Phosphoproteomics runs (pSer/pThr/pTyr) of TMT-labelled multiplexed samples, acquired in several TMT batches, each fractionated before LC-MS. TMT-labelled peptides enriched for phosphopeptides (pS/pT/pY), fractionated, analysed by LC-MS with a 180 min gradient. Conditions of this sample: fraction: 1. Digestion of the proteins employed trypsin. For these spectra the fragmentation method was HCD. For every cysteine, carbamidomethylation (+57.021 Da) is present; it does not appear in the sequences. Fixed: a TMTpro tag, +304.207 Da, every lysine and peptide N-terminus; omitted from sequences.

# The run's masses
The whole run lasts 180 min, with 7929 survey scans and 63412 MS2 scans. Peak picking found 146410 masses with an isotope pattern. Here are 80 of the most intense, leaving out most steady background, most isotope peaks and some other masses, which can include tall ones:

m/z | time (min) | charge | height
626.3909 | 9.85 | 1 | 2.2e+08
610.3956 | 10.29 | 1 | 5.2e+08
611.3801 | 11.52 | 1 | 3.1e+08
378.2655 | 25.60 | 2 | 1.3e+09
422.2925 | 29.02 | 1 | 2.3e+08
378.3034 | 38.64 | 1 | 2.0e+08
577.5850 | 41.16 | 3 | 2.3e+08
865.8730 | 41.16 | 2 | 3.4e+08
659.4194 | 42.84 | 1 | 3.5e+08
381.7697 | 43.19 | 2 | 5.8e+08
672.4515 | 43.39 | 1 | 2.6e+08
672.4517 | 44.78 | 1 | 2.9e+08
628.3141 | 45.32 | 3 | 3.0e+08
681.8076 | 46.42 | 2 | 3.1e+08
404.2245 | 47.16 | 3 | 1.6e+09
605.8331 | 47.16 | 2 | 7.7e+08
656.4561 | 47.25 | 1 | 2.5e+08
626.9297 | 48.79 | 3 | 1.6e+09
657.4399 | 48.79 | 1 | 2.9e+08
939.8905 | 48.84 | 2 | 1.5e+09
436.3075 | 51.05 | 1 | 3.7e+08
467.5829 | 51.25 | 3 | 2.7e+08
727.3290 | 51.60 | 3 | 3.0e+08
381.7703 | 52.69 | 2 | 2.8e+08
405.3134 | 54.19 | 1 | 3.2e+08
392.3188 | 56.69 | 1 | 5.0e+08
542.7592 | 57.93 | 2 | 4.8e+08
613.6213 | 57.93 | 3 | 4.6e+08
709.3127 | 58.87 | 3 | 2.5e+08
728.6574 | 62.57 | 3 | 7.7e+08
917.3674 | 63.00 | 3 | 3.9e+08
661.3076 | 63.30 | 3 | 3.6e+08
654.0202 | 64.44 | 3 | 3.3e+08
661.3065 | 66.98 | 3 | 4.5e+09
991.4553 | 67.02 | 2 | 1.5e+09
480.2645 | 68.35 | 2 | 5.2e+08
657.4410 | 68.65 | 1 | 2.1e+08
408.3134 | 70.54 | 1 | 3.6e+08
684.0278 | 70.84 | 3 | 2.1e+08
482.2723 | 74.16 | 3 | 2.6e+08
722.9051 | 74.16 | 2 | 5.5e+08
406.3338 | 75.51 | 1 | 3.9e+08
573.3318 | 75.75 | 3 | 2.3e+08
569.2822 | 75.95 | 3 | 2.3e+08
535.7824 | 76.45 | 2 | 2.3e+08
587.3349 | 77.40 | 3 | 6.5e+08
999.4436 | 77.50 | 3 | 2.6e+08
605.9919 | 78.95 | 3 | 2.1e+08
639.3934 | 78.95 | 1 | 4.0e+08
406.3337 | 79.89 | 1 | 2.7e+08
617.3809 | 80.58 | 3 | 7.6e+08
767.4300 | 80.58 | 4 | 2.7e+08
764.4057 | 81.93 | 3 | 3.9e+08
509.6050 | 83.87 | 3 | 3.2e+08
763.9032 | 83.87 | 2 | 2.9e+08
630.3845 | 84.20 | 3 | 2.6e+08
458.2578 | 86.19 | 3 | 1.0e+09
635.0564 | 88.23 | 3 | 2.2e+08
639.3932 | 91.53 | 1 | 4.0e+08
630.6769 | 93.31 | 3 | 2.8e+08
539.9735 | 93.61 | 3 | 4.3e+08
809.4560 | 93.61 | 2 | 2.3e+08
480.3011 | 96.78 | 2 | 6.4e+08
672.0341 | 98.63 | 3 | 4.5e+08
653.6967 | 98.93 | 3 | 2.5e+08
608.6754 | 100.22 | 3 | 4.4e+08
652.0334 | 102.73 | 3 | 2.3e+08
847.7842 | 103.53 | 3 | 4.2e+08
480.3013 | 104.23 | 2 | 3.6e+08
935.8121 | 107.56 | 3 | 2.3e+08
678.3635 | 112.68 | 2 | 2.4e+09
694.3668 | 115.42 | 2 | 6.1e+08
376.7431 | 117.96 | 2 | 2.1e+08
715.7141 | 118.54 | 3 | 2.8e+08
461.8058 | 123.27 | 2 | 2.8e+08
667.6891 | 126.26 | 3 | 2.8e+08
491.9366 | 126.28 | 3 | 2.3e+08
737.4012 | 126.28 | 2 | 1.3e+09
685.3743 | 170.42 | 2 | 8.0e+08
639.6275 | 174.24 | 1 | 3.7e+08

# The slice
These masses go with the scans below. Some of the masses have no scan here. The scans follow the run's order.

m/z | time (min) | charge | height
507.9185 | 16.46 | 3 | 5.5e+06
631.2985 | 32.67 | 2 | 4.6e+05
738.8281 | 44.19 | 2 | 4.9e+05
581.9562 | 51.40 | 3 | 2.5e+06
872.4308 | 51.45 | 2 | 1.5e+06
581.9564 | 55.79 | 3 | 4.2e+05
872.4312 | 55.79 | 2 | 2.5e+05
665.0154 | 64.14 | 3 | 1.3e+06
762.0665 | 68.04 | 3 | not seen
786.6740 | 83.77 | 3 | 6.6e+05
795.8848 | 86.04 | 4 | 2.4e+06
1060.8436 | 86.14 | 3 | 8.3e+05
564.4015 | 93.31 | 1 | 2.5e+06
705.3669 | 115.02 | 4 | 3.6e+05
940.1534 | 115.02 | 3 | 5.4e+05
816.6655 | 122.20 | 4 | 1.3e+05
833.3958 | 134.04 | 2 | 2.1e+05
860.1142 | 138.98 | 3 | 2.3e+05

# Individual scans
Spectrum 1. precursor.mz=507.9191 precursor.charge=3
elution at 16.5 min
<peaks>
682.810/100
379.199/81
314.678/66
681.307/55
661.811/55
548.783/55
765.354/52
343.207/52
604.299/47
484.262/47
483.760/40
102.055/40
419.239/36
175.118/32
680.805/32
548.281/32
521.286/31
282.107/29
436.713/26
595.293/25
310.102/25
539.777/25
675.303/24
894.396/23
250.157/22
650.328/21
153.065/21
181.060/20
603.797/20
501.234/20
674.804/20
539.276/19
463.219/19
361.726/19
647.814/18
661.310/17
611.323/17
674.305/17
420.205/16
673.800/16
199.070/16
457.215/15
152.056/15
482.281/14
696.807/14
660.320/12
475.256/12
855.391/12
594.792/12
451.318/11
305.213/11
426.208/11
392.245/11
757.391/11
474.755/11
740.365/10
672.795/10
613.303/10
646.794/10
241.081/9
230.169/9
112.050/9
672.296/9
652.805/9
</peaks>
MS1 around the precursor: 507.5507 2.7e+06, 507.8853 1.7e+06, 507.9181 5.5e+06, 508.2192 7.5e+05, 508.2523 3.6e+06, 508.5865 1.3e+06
Peptide call: SEEDEERPAR
Confidence: almost certain, 99%
Annotation:
ion	m/z
Imm-E	102.06
y1	175.12
y4^2	250.16
intact tag	305.21
y5^2	314.68
y3	343.21
y6^2	379.20
b1	392.25
y7^2	436.71
y4-NH3	482.28
y8^2	501.23
b2	521.29
y5-NH3	611.32
b3	650.33
y6-NH3	740.37
y6	757.39
b4	765.35
y7-NH3	855.39
b5	894.40

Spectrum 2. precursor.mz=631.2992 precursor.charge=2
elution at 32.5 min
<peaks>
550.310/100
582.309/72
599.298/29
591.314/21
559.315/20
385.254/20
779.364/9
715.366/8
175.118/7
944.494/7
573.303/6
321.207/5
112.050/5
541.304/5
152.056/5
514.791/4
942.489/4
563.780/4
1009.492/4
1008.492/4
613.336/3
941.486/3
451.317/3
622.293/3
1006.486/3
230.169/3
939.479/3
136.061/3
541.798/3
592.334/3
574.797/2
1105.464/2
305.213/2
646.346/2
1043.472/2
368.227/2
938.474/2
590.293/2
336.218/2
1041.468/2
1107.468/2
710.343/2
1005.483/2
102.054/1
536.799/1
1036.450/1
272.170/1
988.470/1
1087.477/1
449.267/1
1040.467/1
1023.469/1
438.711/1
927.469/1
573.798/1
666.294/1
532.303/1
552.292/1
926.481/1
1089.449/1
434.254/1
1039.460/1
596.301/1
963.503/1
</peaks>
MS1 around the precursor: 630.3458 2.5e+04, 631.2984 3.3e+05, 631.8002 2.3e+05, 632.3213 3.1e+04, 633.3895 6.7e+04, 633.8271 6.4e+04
Peptide call: M[Oxidation]SGNS[Phospho]LPR
Confidence: about even, 55%
Annotation:
ion	m/z
y1	175.12
y2	272.17
intact tag	305.21
y3-NH3	368.23
y3	385.25
b3-CH4SO	532.30
precursor-H3PO4^2	582.31
b3	596.30
precursor-CH4SO^2	599.30
precursor-H2O^2	622.29
b4-CH4SO	646.35
y5	666.29
b4	710.34
b5-H3PO4	779.36
b7	1087.48

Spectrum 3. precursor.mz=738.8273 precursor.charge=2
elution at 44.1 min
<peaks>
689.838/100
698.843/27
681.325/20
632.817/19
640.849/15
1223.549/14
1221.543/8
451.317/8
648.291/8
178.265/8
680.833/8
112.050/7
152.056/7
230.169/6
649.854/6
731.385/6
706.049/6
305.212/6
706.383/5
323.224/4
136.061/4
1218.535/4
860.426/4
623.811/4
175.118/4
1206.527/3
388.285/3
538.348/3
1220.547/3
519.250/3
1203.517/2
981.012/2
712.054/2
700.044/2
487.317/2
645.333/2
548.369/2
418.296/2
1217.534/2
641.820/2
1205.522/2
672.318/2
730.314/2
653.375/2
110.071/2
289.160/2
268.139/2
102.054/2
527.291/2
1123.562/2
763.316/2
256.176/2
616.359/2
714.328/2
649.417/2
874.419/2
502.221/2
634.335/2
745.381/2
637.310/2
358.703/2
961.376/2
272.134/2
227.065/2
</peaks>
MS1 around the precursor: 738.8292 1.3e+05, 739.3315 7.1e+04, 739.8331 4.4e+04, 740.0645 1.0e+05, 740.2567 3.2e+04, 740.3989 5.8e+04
Peptide call: IS[Phospho]EDETERN
Confidence: almost certain, 98%
Annotation:
ion	m/z
Imm-E	102.05
y2-NH3	272.13
y2	289.16
intact tag	305.21
b1	418.30
b2-H3PO4	487.32
y4-NH3	502.22
y4	519.25
b3-H3PO4	616.36
b8-H3PO4^2	623.81
y5	648.29
precursor-H3PO4^2	689.84
b3	714.33
precursor-NH3^2	730.31
b4-H3PO4	731.39
y6	763.32
b5-H3PO4	860.43
y8-H3PO4	961.38

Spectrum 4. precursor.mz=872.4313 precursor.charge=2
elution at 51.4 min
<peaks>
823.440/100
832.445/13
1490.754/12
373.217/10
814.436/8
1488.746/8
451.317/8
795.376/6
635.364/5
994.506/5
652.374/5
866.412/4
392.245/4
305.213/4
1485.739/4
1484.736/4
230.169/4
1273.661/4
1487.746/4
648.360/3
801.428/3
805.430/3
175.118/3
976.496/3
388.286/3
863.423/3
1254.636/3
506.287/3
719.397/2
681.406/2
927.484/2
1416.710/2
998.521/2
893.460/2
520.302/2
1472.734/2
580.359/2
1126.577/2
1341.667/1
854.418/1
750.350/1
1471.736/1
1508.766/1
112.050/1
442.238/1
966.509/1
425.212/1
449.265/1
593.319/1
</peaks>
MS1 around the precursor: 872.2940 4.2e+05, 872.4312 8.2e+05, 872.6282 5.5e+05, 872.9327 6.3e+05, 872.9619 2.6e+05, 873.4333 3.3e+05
Peptide call: SGAQASSTPLS[Phospho]PTR
Confidence: almost certain, 99%
Annotation:
ion	m/z
y1	175.12
intact tag	305.21
y3	373.22
b1	392.25
y4-H3PO4	442.24
b2	449.27
b3	520.30
b4	648.36
y6-H3PO4	652.37
b5	719.40
y6	750.35
precursor-H3PO4^2	823.44
precursor-H2O^2	863.42
b7	893.46
y9-H3PO4	927.48
a8	966.51
b8-H2O	976.50
b8	994.51
y10-H3PO4	998.52
y11-H3PO4	1126.58
y13-H3PO4	1254.64
b11-H3PO4	1273.66

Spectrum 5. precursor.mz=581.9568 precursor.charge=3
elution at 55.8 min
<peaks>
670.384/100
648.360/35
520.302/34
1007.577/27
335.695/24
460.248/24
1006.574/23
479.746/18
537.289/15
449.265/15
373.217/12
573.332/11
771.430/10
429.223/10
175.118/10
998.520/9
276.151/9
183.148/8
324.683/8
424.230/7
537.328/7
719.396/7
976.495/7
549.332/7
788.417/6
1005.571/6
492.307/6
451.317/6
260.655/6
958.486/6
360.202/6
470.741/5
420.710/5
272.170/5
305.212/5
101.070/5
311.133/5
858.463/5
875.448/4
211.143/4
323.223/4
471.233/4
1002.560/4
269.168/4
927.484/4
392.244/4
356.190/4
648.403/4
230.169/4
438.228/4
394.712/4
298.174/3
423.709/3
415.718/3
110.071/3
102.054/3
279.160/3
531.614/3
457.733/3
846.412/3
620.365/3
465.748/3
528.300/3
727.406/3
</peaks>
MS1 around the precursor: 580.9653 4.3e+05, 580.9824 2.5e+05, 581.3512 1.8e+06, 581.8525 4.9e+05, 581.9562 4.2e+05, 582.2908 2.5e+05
Same neutral mass as scan 4, in a different charge state, but 4 min later. A modification may sit on another residue here, which would move the fragments between the two sites. Shared peaks include that scan's b1, b2, b3, b4, b5, y1 and y3.
Peptide call: SGAQAS[Phospho]STPLSPTR
Confidence: almost certain, 98%
Annotation:
ion	m/z
Imm-Q	101.07
y1	175.12
internal PL-CO	183.15
internal PL	211.14
internal PLS	298.17
intact tag	305.21
y6^2	335.70
y3-NH3	356.19
y3	373.22
b1	392.24
b2	449.27
y4	460.25
a3	492.31
b3	520.30
y5	573.33
a4	620.37
b4	648.36
y6	670.38
b5	719.40
y7	771.43
b6-H3PO4	788.42
y8	858.46
b7-H3PO4	875.45
y9-H3PO4	927.48
b8-H3PO4	976.50
y10-H3PO4	998.52

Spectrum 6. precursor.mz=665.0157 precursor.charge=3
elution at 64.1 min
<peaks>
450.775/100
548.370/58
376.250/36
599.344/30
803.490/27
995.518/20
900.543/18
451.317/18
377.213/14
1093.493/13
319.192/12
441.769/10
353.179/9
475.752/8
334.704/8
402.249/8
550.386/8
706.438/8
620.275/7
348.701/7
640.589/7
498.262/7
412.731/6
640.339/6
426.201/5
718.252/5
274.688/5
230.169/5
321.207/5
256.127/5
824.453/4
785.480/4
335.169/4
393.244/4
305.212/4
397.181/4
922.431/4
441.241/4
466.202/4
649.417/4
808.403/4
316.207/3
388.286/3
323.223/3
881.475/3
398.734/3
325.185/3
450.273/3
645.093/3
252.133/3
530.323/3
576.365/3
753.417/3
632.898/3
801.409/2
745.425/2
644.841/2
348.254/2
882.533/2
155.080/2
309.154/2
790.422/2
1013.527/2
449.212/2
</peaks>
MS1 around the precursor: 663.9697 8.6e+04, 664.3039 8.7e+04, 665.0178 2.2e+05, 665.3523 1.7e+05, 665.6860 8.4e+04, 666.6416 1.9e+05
Peptide call: APGS[Phospho]PGAGNPPGTPK
Confidence: almost certain, 98%
Annotation:
ion	m/z
internal PG	155.08
internal PPG	252.13
internal PGT	256.13
y2^2	274.69
intact tag	305.21
internal NPP	309.15
y3-H2O^2	316.21
a1	348.25
internal PPGT	353.18
b1	376.25
y5-H2O^2	393.24
internal PGAGN	397.18
y5^2	402.25
y6-H2O^2	441.77
y6^2	450.78
y1	451.32
b3	530.32
y2	548.37
b4-H3PO4	599.34
y3	649.42
y4	706.44
b6-H3PO4	753.42
y5-H2O	785.48
y5	803.49
b7-H3PO4	824.45
b8-H3PO4	881.48
y6-H2O	882.53
y6	900.54
b7	922.43
b9-H3PO4	995.52
b9	1093.49

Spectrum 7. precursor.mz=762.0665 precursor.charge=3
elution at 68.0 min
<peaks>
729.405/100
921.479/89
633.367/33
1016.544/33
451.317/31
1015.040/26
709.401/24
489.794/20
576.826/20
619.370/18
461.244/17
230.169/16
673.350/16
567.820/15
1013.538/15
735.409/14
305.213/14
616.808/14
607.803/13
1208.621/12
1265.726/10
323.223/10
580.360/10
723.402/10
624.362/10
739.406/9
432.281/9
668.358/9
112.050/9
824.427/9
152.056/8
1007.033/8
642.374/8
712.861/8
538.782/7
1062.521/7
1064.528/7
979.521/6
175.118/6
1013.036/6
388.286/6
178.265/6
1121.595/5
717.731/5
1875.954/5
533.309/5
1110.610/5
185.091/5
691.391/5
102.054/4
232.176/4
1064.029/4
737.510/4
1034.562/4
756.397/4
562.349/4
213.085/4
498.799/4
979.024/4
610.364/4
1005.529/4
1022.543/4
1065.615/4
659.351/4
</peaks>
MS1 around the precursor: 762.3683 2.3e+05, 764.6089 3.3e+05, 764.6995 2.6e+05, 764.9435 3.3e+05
Peptide call: KGS[Phospho]DSSIPDEEK
Confidence: almost certain, 98%
Annotation:
ion	m/z
Imm-E	102.05
internal PD-CO	185.09
internal PD	213.09
intact tag	305.21
b3-H3PO4^2	432.28
y1	451.32
y5^2	461.24
b4-H3PO4^2	489.79
b5-H3PO4^2	533.31
b4^2	538.78
y2-H2O	562.35
b6-H3PO4^2	576.83
y2	580.36
b6-H2O^2	616.81
b7-H3PO4^2	633.37
b7-H2O^2	673.35
y3-H2O	691.39
y3	709.40
precursor-H3PO4^3	729.41
b1	737.51
b9-H3PO4^2	739.41
y4	824.43
y5	921.48
y6-H2O	1016.54
y6	1034.56
b5-H3PO4	1065.62
y7	1121.60
y8	1208.62
b7-H3PO4	1265.73

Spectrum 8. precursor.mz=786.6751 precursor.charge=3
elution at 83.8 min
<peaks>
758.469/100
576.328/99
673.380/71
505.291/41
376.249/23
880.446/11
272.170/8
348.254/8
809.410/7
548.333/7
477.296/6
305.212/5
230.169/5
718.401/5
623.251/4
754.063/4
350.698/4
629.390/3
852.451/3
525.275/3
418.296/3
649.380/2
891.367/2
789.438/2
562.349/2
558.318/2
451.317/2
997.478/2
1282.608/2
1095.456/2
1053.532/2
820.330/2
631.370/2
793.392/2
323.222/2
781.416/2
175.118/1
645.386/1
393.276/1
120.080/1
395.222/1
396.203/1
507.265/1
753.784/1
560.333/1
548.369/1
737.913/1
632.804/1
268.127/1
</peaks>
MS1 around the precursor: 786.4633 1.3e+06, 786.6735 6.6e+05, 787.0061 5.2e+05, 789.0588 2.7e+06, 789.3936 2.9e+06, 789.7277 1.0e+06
Peptide call: LSGSCAPSTGFAS[Phospho]QPSS[Phospho]PR
Confidence: more likely than not, 70%
Other contenders: LSGSCAPSTGFAS[Phospho]QPS[Phospho]SPR [less likely, 15%]
The site of the modification is ambiguous.
Annotation (first sequence):
ion	m/z
Imm-F	120.08
y1	175.12
y2	272.17
intact tag	305.21
b1	418.30
y5-H3PO4	525.28
b3	562.35
y5	623.25
b4-H2O	631.37
b4	649.38
a5	781.42
b5	809.41
y7-H3PO4	820.33
a6	852.45
b6	880.45
y8-H3PO4	891.37
y10-H3PO4	1095.46

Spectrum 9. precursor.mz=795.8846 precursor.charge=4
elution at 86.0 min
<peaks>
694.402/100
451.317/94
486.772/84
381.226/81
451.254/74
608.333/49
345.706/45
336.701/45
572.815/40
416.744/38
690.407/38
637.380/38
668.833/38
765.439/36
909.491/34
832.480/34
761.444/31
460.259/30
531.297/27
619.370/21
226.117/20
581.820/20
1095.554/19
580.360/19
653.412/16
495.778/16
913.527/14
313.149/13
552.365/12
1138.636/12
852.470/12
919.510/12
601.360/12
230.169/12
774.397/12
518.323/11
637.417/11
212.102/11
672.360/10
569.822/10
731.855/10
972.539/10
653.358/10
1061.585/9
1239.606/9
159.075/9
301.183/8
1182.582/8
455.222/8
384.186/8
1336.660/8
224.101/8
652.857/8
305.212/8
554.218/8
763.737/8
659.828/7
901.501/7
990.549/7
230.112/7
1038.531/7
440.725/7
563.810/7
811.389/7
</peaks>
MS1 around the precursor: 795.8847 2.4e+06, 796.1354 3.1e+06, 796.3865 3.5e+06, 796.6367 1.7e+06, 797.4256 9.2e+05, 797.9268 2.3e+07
Peptide call: AAATAAASAATAASAASGS[Phospho]PGSGEGSAGGEK
Confidence: more likely than not, 70%
Other contenders: AAATAAASAATAAS[Phospho]AASGSPGSGEGSAGGEK [less likely, 10%]; AAATAAASAATAASAAS[Phospho]GSPGSGEGSAGGEK [less likely, 10%]; AAATAAASAAT[Phospho]AASAASGSPGSGEGSAGGEK [less likely, 5%]
The site of the modification is ambiguous.
Annotation (first sequence):
ion	m/z
internal AS	159.08
internal AAS-H2O	212.10
internal AAS	230.11
intact tag	305.21
y1	451.32
b3	518.32
y2	580.36
b4-H2O	601.36
b4	619.37
y3	637.38
y12-H2O^2	659.83
y12^2	668.83
b5	690.41
y4	694.40
y14-H3PO4^2	731.86
b6	761.44
y5	765.44
b7	832.48
y6	852.47
b8-H2O	901.50
y7	909.49
b8	919.51
b9-H2O	972.54
b9	990.55
y8	1038.53
b10	1061.59
y9	1095.55
y10	1182.58
y11	1239.61
y12	1336.66

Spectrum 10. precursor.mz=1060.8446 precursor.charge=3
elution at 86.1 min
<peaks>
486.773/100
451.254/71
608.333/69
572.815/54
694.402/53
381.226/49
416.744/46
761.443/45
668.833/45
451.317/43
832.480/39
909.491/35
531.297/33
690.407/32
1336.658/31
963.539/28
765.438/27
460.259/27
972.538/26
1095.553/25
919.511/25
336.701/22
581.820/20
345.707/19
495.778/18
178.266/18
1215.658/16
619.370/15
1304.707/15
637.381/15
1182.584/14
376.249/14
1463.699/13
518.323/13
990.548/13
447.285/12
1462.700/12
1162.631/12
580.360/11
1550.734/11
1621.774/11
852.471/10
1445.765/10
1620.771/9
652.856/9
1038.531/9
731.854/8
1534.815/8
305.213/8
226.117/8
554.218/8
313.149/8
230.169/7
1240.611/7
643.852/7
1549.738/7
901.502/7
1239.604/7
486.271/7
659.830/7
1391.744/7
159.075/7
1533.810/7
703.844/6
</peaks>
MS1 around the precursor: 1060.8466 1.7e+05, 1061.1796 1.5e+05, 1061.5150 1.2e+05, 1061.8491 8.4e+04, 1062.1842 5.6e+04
Peptide call: AAATAAASAATAASAASGS[Phospho]PGSGEGSAGGEK
Confidence: highly likely, 95%
Annotation:
ion	m/z
internal AS	159.08
intact tag	305.21
b1	376.25
b2	447.29
y1	451.32
b3	518.32
y2	580.36
b4	619.37
y3	637.38
y12-H2O^2	659.83
y12^2	668.83
b5	690.41
y4	694.40
y14-H3PO4^2	731.85
b6	761.44
y5	765.44
b7	832.48
y6	852.47
b8-H2O	901.50
y7	909.49
b8	919.51
b9-H2O	972.54
b9	990.55
y8	1038.53
y9	1095.55
b11	1162.63
y10	1182.58
b12-H2O	1215.66
y11	1239.60
y11+i	1240.61
b13	1304.71
y12	1336.66
b14	1391.74
y14-H3PO4	1462.70
y14-H3PO4+i	1463.70
b16	1533.81
b16+i	1534.82
y15-H3PO4	1549.74
y15-H3PO4+i	1550.73
y16-H3PO4	1620.77
y16-H3PO4+i	1621.77

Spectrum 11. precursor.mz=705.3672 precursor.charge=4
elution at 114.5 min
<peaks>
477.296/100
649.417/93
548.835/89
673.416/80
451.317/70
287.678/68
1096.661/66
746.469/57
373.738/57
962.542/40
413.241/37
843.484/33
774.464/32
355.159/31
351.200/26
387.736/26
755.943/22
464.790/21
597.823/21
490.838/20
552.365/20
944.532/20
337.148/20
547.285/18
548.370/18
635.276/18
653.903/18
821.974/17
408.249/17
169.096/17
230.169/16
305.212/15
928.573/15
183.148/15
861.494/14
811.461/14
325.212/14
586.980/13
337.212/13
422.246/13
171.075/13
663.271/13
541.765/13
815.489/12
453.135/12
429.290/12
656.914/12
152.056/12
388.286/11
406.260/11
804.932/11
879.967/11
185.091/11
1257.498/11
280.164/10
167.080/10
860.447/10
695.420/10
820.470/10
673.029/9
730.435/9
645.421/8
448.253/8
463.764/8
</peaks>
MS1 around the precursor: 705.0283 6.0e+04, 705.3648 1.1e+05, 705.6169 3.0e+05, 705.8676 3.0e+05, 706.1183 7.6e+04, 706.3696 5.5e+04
Peptide call: TAPVTSTPSST[Phospho]PIPALS[Phospho]PPTK
Confidence: about even, 50%
Other contenders: TAPVTSTPS[Phospho]STPIPALS[Phospho]PPTK [less likely, 25%]; TAPVTSTPSS[Phospho]TPIPALS[Phospho]PPTK [less likely, 20%]
The site of the modification is ambiguous.
Annotation (first sequence):
ion	m/z
internal PS-H2O	167.08
internal AP	169.10
internal PS	185.09
intact tag	305.21
y3^2	325.21
y4^2	373.74
b1	406.26
y5-H3PO4^2	408.25
y1	451.32
internal PSST[Phospho]	453.14
y6-H3PO4^2	464.79
b2	477.30
y8-H3PO4^2	548.84
y2	552.37
y8^2	597.82
a4	645.42
y3	649.42
y10-H3PO4^2	653.90
internal PSST[Phospho]PI	663.27
b4	673.42
y4	746.47
b5	774.46
y5-H3PO4	815.49
b6-H2O	843.48
b6	861.49
y14-H3PO4^2	879.97
y6-H3PO4	928.57
b7-H2O	944.53
b7	962.54
y8-H3PO4	1096.66

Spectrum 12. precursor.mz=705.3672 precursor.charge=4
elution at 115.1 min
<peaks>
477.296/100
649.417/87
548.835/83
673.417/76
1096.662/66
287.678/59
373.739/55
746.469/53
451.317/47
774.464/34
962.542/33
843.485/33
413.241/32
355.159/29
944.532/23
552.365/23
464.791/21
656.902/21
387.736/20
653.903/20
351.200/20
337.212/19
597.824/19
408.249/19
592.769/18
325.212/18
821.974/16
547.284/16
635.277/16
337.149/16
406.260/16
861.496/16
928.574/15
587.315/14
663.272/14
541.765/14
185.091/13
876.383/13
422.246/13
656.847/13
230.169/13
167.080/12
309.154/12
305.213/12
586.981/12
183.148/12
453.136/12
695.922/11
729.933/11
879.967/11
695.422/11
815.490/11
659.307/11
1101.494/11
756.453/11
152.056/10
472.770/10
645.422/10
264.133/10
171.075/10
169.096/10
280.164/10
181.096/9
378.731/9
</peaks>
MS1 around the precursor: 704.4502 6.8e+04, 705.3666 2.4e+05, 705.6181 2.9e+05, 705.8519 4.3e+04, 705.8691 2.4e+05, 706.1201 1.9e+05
Peptide call: TAPVTSTPSST[Phospho]PIPALS[Phospho]PPTK
Confidence: about even, 45%
Other contenders: TAPVTSTPS[Phospho]STPIPALS[Phospho]PPTK [less likely, 25%]; TAPVTSTPSS[Phospho]TPIPALS[Phospho]PPTK [less likely, 20%]; TAPVTST[Phospho]PSSTPIPALS[Phospho]PPTK [less likely, 5%]
The site of the modification is ambiguous.
Annotation (first sequence):
ion	m/z
internal PS-H2O	167.08
internal AP	169.10
internal PS	185.09
intact tag	305.21
y3^2	325.21
y4^2	373.74
b1	406.26
y5-H3PO4^2	408.25
y1	451.32
internal PSST[Phospho]	453.14
y6-H3PO4^2	464.79
b2	477.30
y8-H3PO4^2	548.84
y2	552.37
y8^2	597.82
a4	645.42
y3	649.42
y10-H3PO4^2	653.90
internal PSST[Phospho]PI	663.27
b4	673.42
y4	746.47
b5-H2O	756.45
b5	774.46
y5-H3PO4	815.49
b6-H2O	843.49
b6	861.50
y14-H3PO4^2	879.97
y6-H3PO4	928.57
b7-H2O	944.53
b7	962.54
y8-H3PO4	1096.66

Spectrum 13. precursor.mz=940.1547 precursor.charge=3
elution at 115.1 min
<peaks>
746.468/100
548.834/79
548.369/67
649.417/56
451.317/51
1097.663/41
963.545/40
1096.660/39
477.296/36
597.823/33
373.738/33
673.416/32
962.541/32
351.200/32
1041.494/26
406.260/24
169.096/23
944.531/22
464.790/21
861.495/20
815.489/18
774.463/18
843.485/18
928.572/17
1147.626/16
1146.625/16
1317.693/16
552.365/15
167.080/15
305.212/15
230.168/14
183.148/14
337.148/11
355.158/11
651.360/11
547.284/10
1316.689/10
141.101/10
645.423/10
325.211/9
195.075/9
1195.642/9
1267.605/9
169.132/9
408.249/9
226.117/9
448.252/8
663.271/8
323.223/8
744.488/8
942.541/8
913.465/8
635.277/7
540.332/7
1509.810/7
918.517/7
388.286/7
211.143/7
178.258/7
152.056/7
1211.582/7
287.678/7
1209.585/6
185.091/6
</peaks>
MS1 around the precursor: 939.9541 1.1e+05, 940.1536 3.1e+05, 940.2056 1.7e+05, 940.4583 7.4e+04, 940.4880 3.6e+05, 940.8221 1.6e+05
Peptide call: TAPVTSTPSST[Phospho]PIPALS[Phospho]PPTK
Confidence: more likely than not, 70%
Other contenders: TAPVTSTPSS[Phospho]TPIPALS[Phospho]PPTK [less likely, 25%]
The site of the modification is ambiguous.
Annotation (first sequence):
ion	m/z
internal AP-CO	141.10
internal PS-H2O	167.08
internal AP	169.10
internal PI-CO	183.15
internal PS	185.09
internal PI	211.14
intact tag	305.21
y3^2	325.21
y4^2	373.74
b1	406.26
y5-H3PO4^2	408.25
y1	451.32
y6-H3PO4^2	464.79
b2	477.30
y8-H3PO4^2	548.83
y2	552.37
y8^2	597.82
a4	645.42
y3	649.42
internal PSST[Phospho]PI	663.27
b4	673.42
y4	746.47
b5	774.46
y5-H3PO4	815.49
b6-H2O	843.49
b6	861.50
y5	913.47
y6-H3PO4	928.57
b7-H2O	944.53
b7	962.54
y8-H3PO4	1096.66
y8-H3PO4+i	1097.66
b9	1146.63
b9+i	1147.63
b11-H3PO4	1316.69
b11-H3PO4+i	1317.69

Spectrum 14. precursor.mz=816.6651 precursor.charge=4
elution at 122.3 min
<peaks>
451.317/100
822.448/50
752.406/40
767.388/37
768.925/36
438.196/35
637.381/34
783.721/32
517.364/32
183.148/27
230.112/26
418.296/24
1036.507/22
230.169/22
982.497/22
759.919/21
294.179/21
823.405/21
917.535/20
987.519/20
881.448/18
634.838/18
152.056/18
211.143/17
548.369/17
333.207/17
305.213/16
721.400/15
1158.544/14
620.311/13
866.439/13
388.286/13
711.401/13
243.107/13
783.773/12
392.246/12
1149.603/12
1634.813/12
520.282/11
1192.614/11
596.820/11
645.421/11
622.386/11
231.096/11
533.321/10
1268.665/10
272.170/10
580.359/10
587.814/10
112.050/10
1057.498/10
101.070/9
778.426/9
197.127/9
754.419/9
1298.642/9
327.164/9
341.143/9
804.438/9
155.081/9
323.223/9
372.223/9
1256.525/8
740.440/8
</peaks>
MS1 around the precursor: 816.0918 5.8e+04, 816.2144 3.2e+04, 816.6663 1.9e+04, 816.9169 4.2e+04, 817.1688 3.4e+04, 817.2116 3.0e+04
Peptide call: LVPFSS[Phospho]PRPPGDPPGGEPLTEDGEK
Confidence: more likely than not, 70%
Other contenders: LVPFS[Phospho]SPRPPGDPPGGEPLTEDGEK [less likely, 25%]
The site of the modification is ambiguous.
Annotation (first sequence):
ion	m/z
internal PG	155.08
internal PL-CO	183.15
internal VP	197.13
internal PL	211.14
internal TE	231.10
intact tag	305.21
internal PGGE	341.14
b1	418.30
internal PPGGE	438.20
y1	451.32
b2	517.36
y2	580.36
y8-H2O^2	587.81
y8^2	596.82
internal PRPPGD	620.31
b8^2	634.84
y3	637.38
y4	752.41
b12-H3PO4^2	768.93
b13^2	866.44
y5	881.45
b6-H3PO4	917.54
y6	982.50
b17-H3PO4^2	987.52
b17^2	1036.51
b8	1268.67
b12	1634.81

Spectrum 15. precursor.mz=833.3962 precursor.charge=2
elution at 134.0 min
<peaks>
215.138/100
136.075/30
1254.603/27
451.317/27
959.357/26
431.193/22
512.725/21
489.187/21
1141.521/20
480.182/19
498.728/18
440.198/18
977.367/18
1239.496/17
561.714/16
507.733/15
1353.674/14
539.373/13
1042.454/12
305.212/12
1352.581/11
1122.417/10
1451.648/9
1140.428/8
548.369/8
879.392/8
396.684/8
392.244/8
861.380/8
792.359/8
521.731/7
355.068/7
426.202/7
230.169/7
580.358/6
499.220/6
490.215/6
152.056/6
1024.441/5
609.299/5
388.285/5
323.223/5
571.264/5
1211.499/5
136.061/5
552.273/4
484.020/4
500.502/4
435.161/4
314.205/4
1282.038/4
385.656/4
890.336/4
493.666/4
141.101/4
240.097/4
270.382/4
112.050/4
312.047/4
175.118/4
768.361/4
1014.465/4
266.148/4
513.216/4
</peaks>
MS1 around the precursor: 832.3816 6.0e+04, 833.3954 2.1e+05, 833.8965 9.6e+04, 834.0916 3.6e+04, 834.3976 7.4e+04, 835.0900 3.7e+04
Peptide call: SCGS[Phospho]NSYVLVPV
Confidence: almost certain, 99%
Annotation:
ion	m/z
Imm-Y	136.08
y2	215.14
intact tag	305.21
y3	314.21
b1	392.24
b2	552.27
b3	609.30
b5-H3PO4	792.36
b6-H3PO4	879.39
b5	890.34
b6-H2O	959.36
b6	977.37
b7-H3PO4	1042.45
b7-H2O	1122.42
b7	1140.43
b8-H3PO4	1141.52
a8	1211.50
b8	1239.50
b9-H3PO4	1254.60
b9	1352.58
b10-H3PO4	1353.67
b10	1451.65

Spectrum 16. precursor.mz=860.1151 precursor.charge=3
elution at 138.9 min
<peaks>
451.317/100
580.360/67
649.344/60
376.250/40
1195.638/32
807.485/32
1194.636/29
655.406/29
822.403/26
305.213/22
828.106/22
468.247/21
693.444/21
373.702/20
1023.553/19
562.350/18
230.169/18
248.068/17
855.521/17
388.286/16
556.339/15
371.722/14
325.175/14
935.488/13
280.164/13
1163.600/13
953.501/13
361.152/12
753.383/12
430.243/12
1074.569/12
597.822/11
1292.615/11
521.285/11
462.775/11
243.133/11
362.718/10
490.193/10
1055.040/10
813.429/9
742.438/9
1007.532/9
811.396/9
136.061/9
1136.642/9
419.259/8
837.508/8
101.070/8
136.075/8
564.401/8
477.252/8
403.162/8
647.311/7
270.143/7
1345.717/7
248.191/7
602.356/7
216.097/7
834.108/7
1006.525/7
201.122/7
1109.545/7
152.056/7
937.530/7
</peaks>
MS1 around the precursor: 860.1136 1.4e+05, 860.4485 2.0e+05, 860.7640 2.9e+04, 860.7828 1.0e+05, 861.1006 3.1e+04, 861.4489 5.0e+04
Peptide call: APT[Phospho]VSISCLELSENLEK
Confidence: almost certain, 99%
Annotation:
ion	m/z
internal SI	201.12
internal LE	243.13
internal SC	248.07
intact tag	305.21
internal ISC	361.15
b1	376.25
internal CLE	403.16
y1	451.32
internal SCLE	490.19
b3-H3PO4	556.34
y2-H2O	562.35
y2	580.36
b4-H3PO4	655.41
y3	693.44
b5-H3PO4	742.44
b4	753.38
y4	807.49
b5-H2O	822.40
b6-H3PO4	855.52
b6-H2O	935.49
b6	953.50
y6-NH3	1006.53
y6-NH3+i	1007.53
y6	1023.55
y7	1136.64

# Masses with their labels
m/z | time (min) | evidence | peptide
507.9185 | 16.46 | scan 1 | SEEDEERPAR
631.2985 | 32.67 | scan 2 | M[Oxidation]SGNS[Phospho]LPR (uncertain)
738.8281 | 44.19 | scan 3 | IS[Phospho]EDETERN
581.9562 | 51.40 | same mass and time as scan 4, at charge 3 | SGAQASSTPLS[Phospho]PTR
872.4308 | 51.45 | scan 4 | SGAQASSTPLS[Phospho]PTR
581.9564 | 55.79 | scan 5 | SGAQAS[Phospho]STPLSPTR
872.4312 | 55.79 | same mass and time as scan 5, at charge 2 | SGAQAS[Phospho]STPLSPTR
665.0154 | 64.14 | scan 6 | APGS[Phospho]PGAGNPPGTPK
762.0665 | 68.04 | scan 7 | KGS[Phospho]DSSIPDEEK
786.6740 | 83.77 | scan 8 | LSGSCAPSTGFAS[Phospho]QPSS[Phospho]PR (site uncertain)
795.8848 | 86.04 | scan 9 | AAATAAASAATAASAASGS[Phospho]PGSGEGSAGGEK (site uncertain)
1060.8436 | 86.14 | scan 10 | AAATAAASAATAASAASGS[Phospho]PGSGEGSAGGEK
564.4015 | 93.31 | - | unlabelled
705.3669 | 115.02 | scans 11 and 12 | TAPVTSTPSST[Phospho]PIPALS[Phospho]PPTK (site uncertain)
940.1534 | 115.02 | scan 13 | TAPVTSTPSST[Phospho]PIPALS[Phospho]PPTK (site uncertain)
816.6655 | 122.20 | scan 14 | LVPFSS[Phospho]PRPPGDPPGGEPLTEDGEK (site uncertain)
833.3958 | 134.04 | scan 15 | SCGS[Phospho]NSYVLVPV
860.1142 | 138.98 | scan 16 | APT[Phospho]VSISCLELSENLEK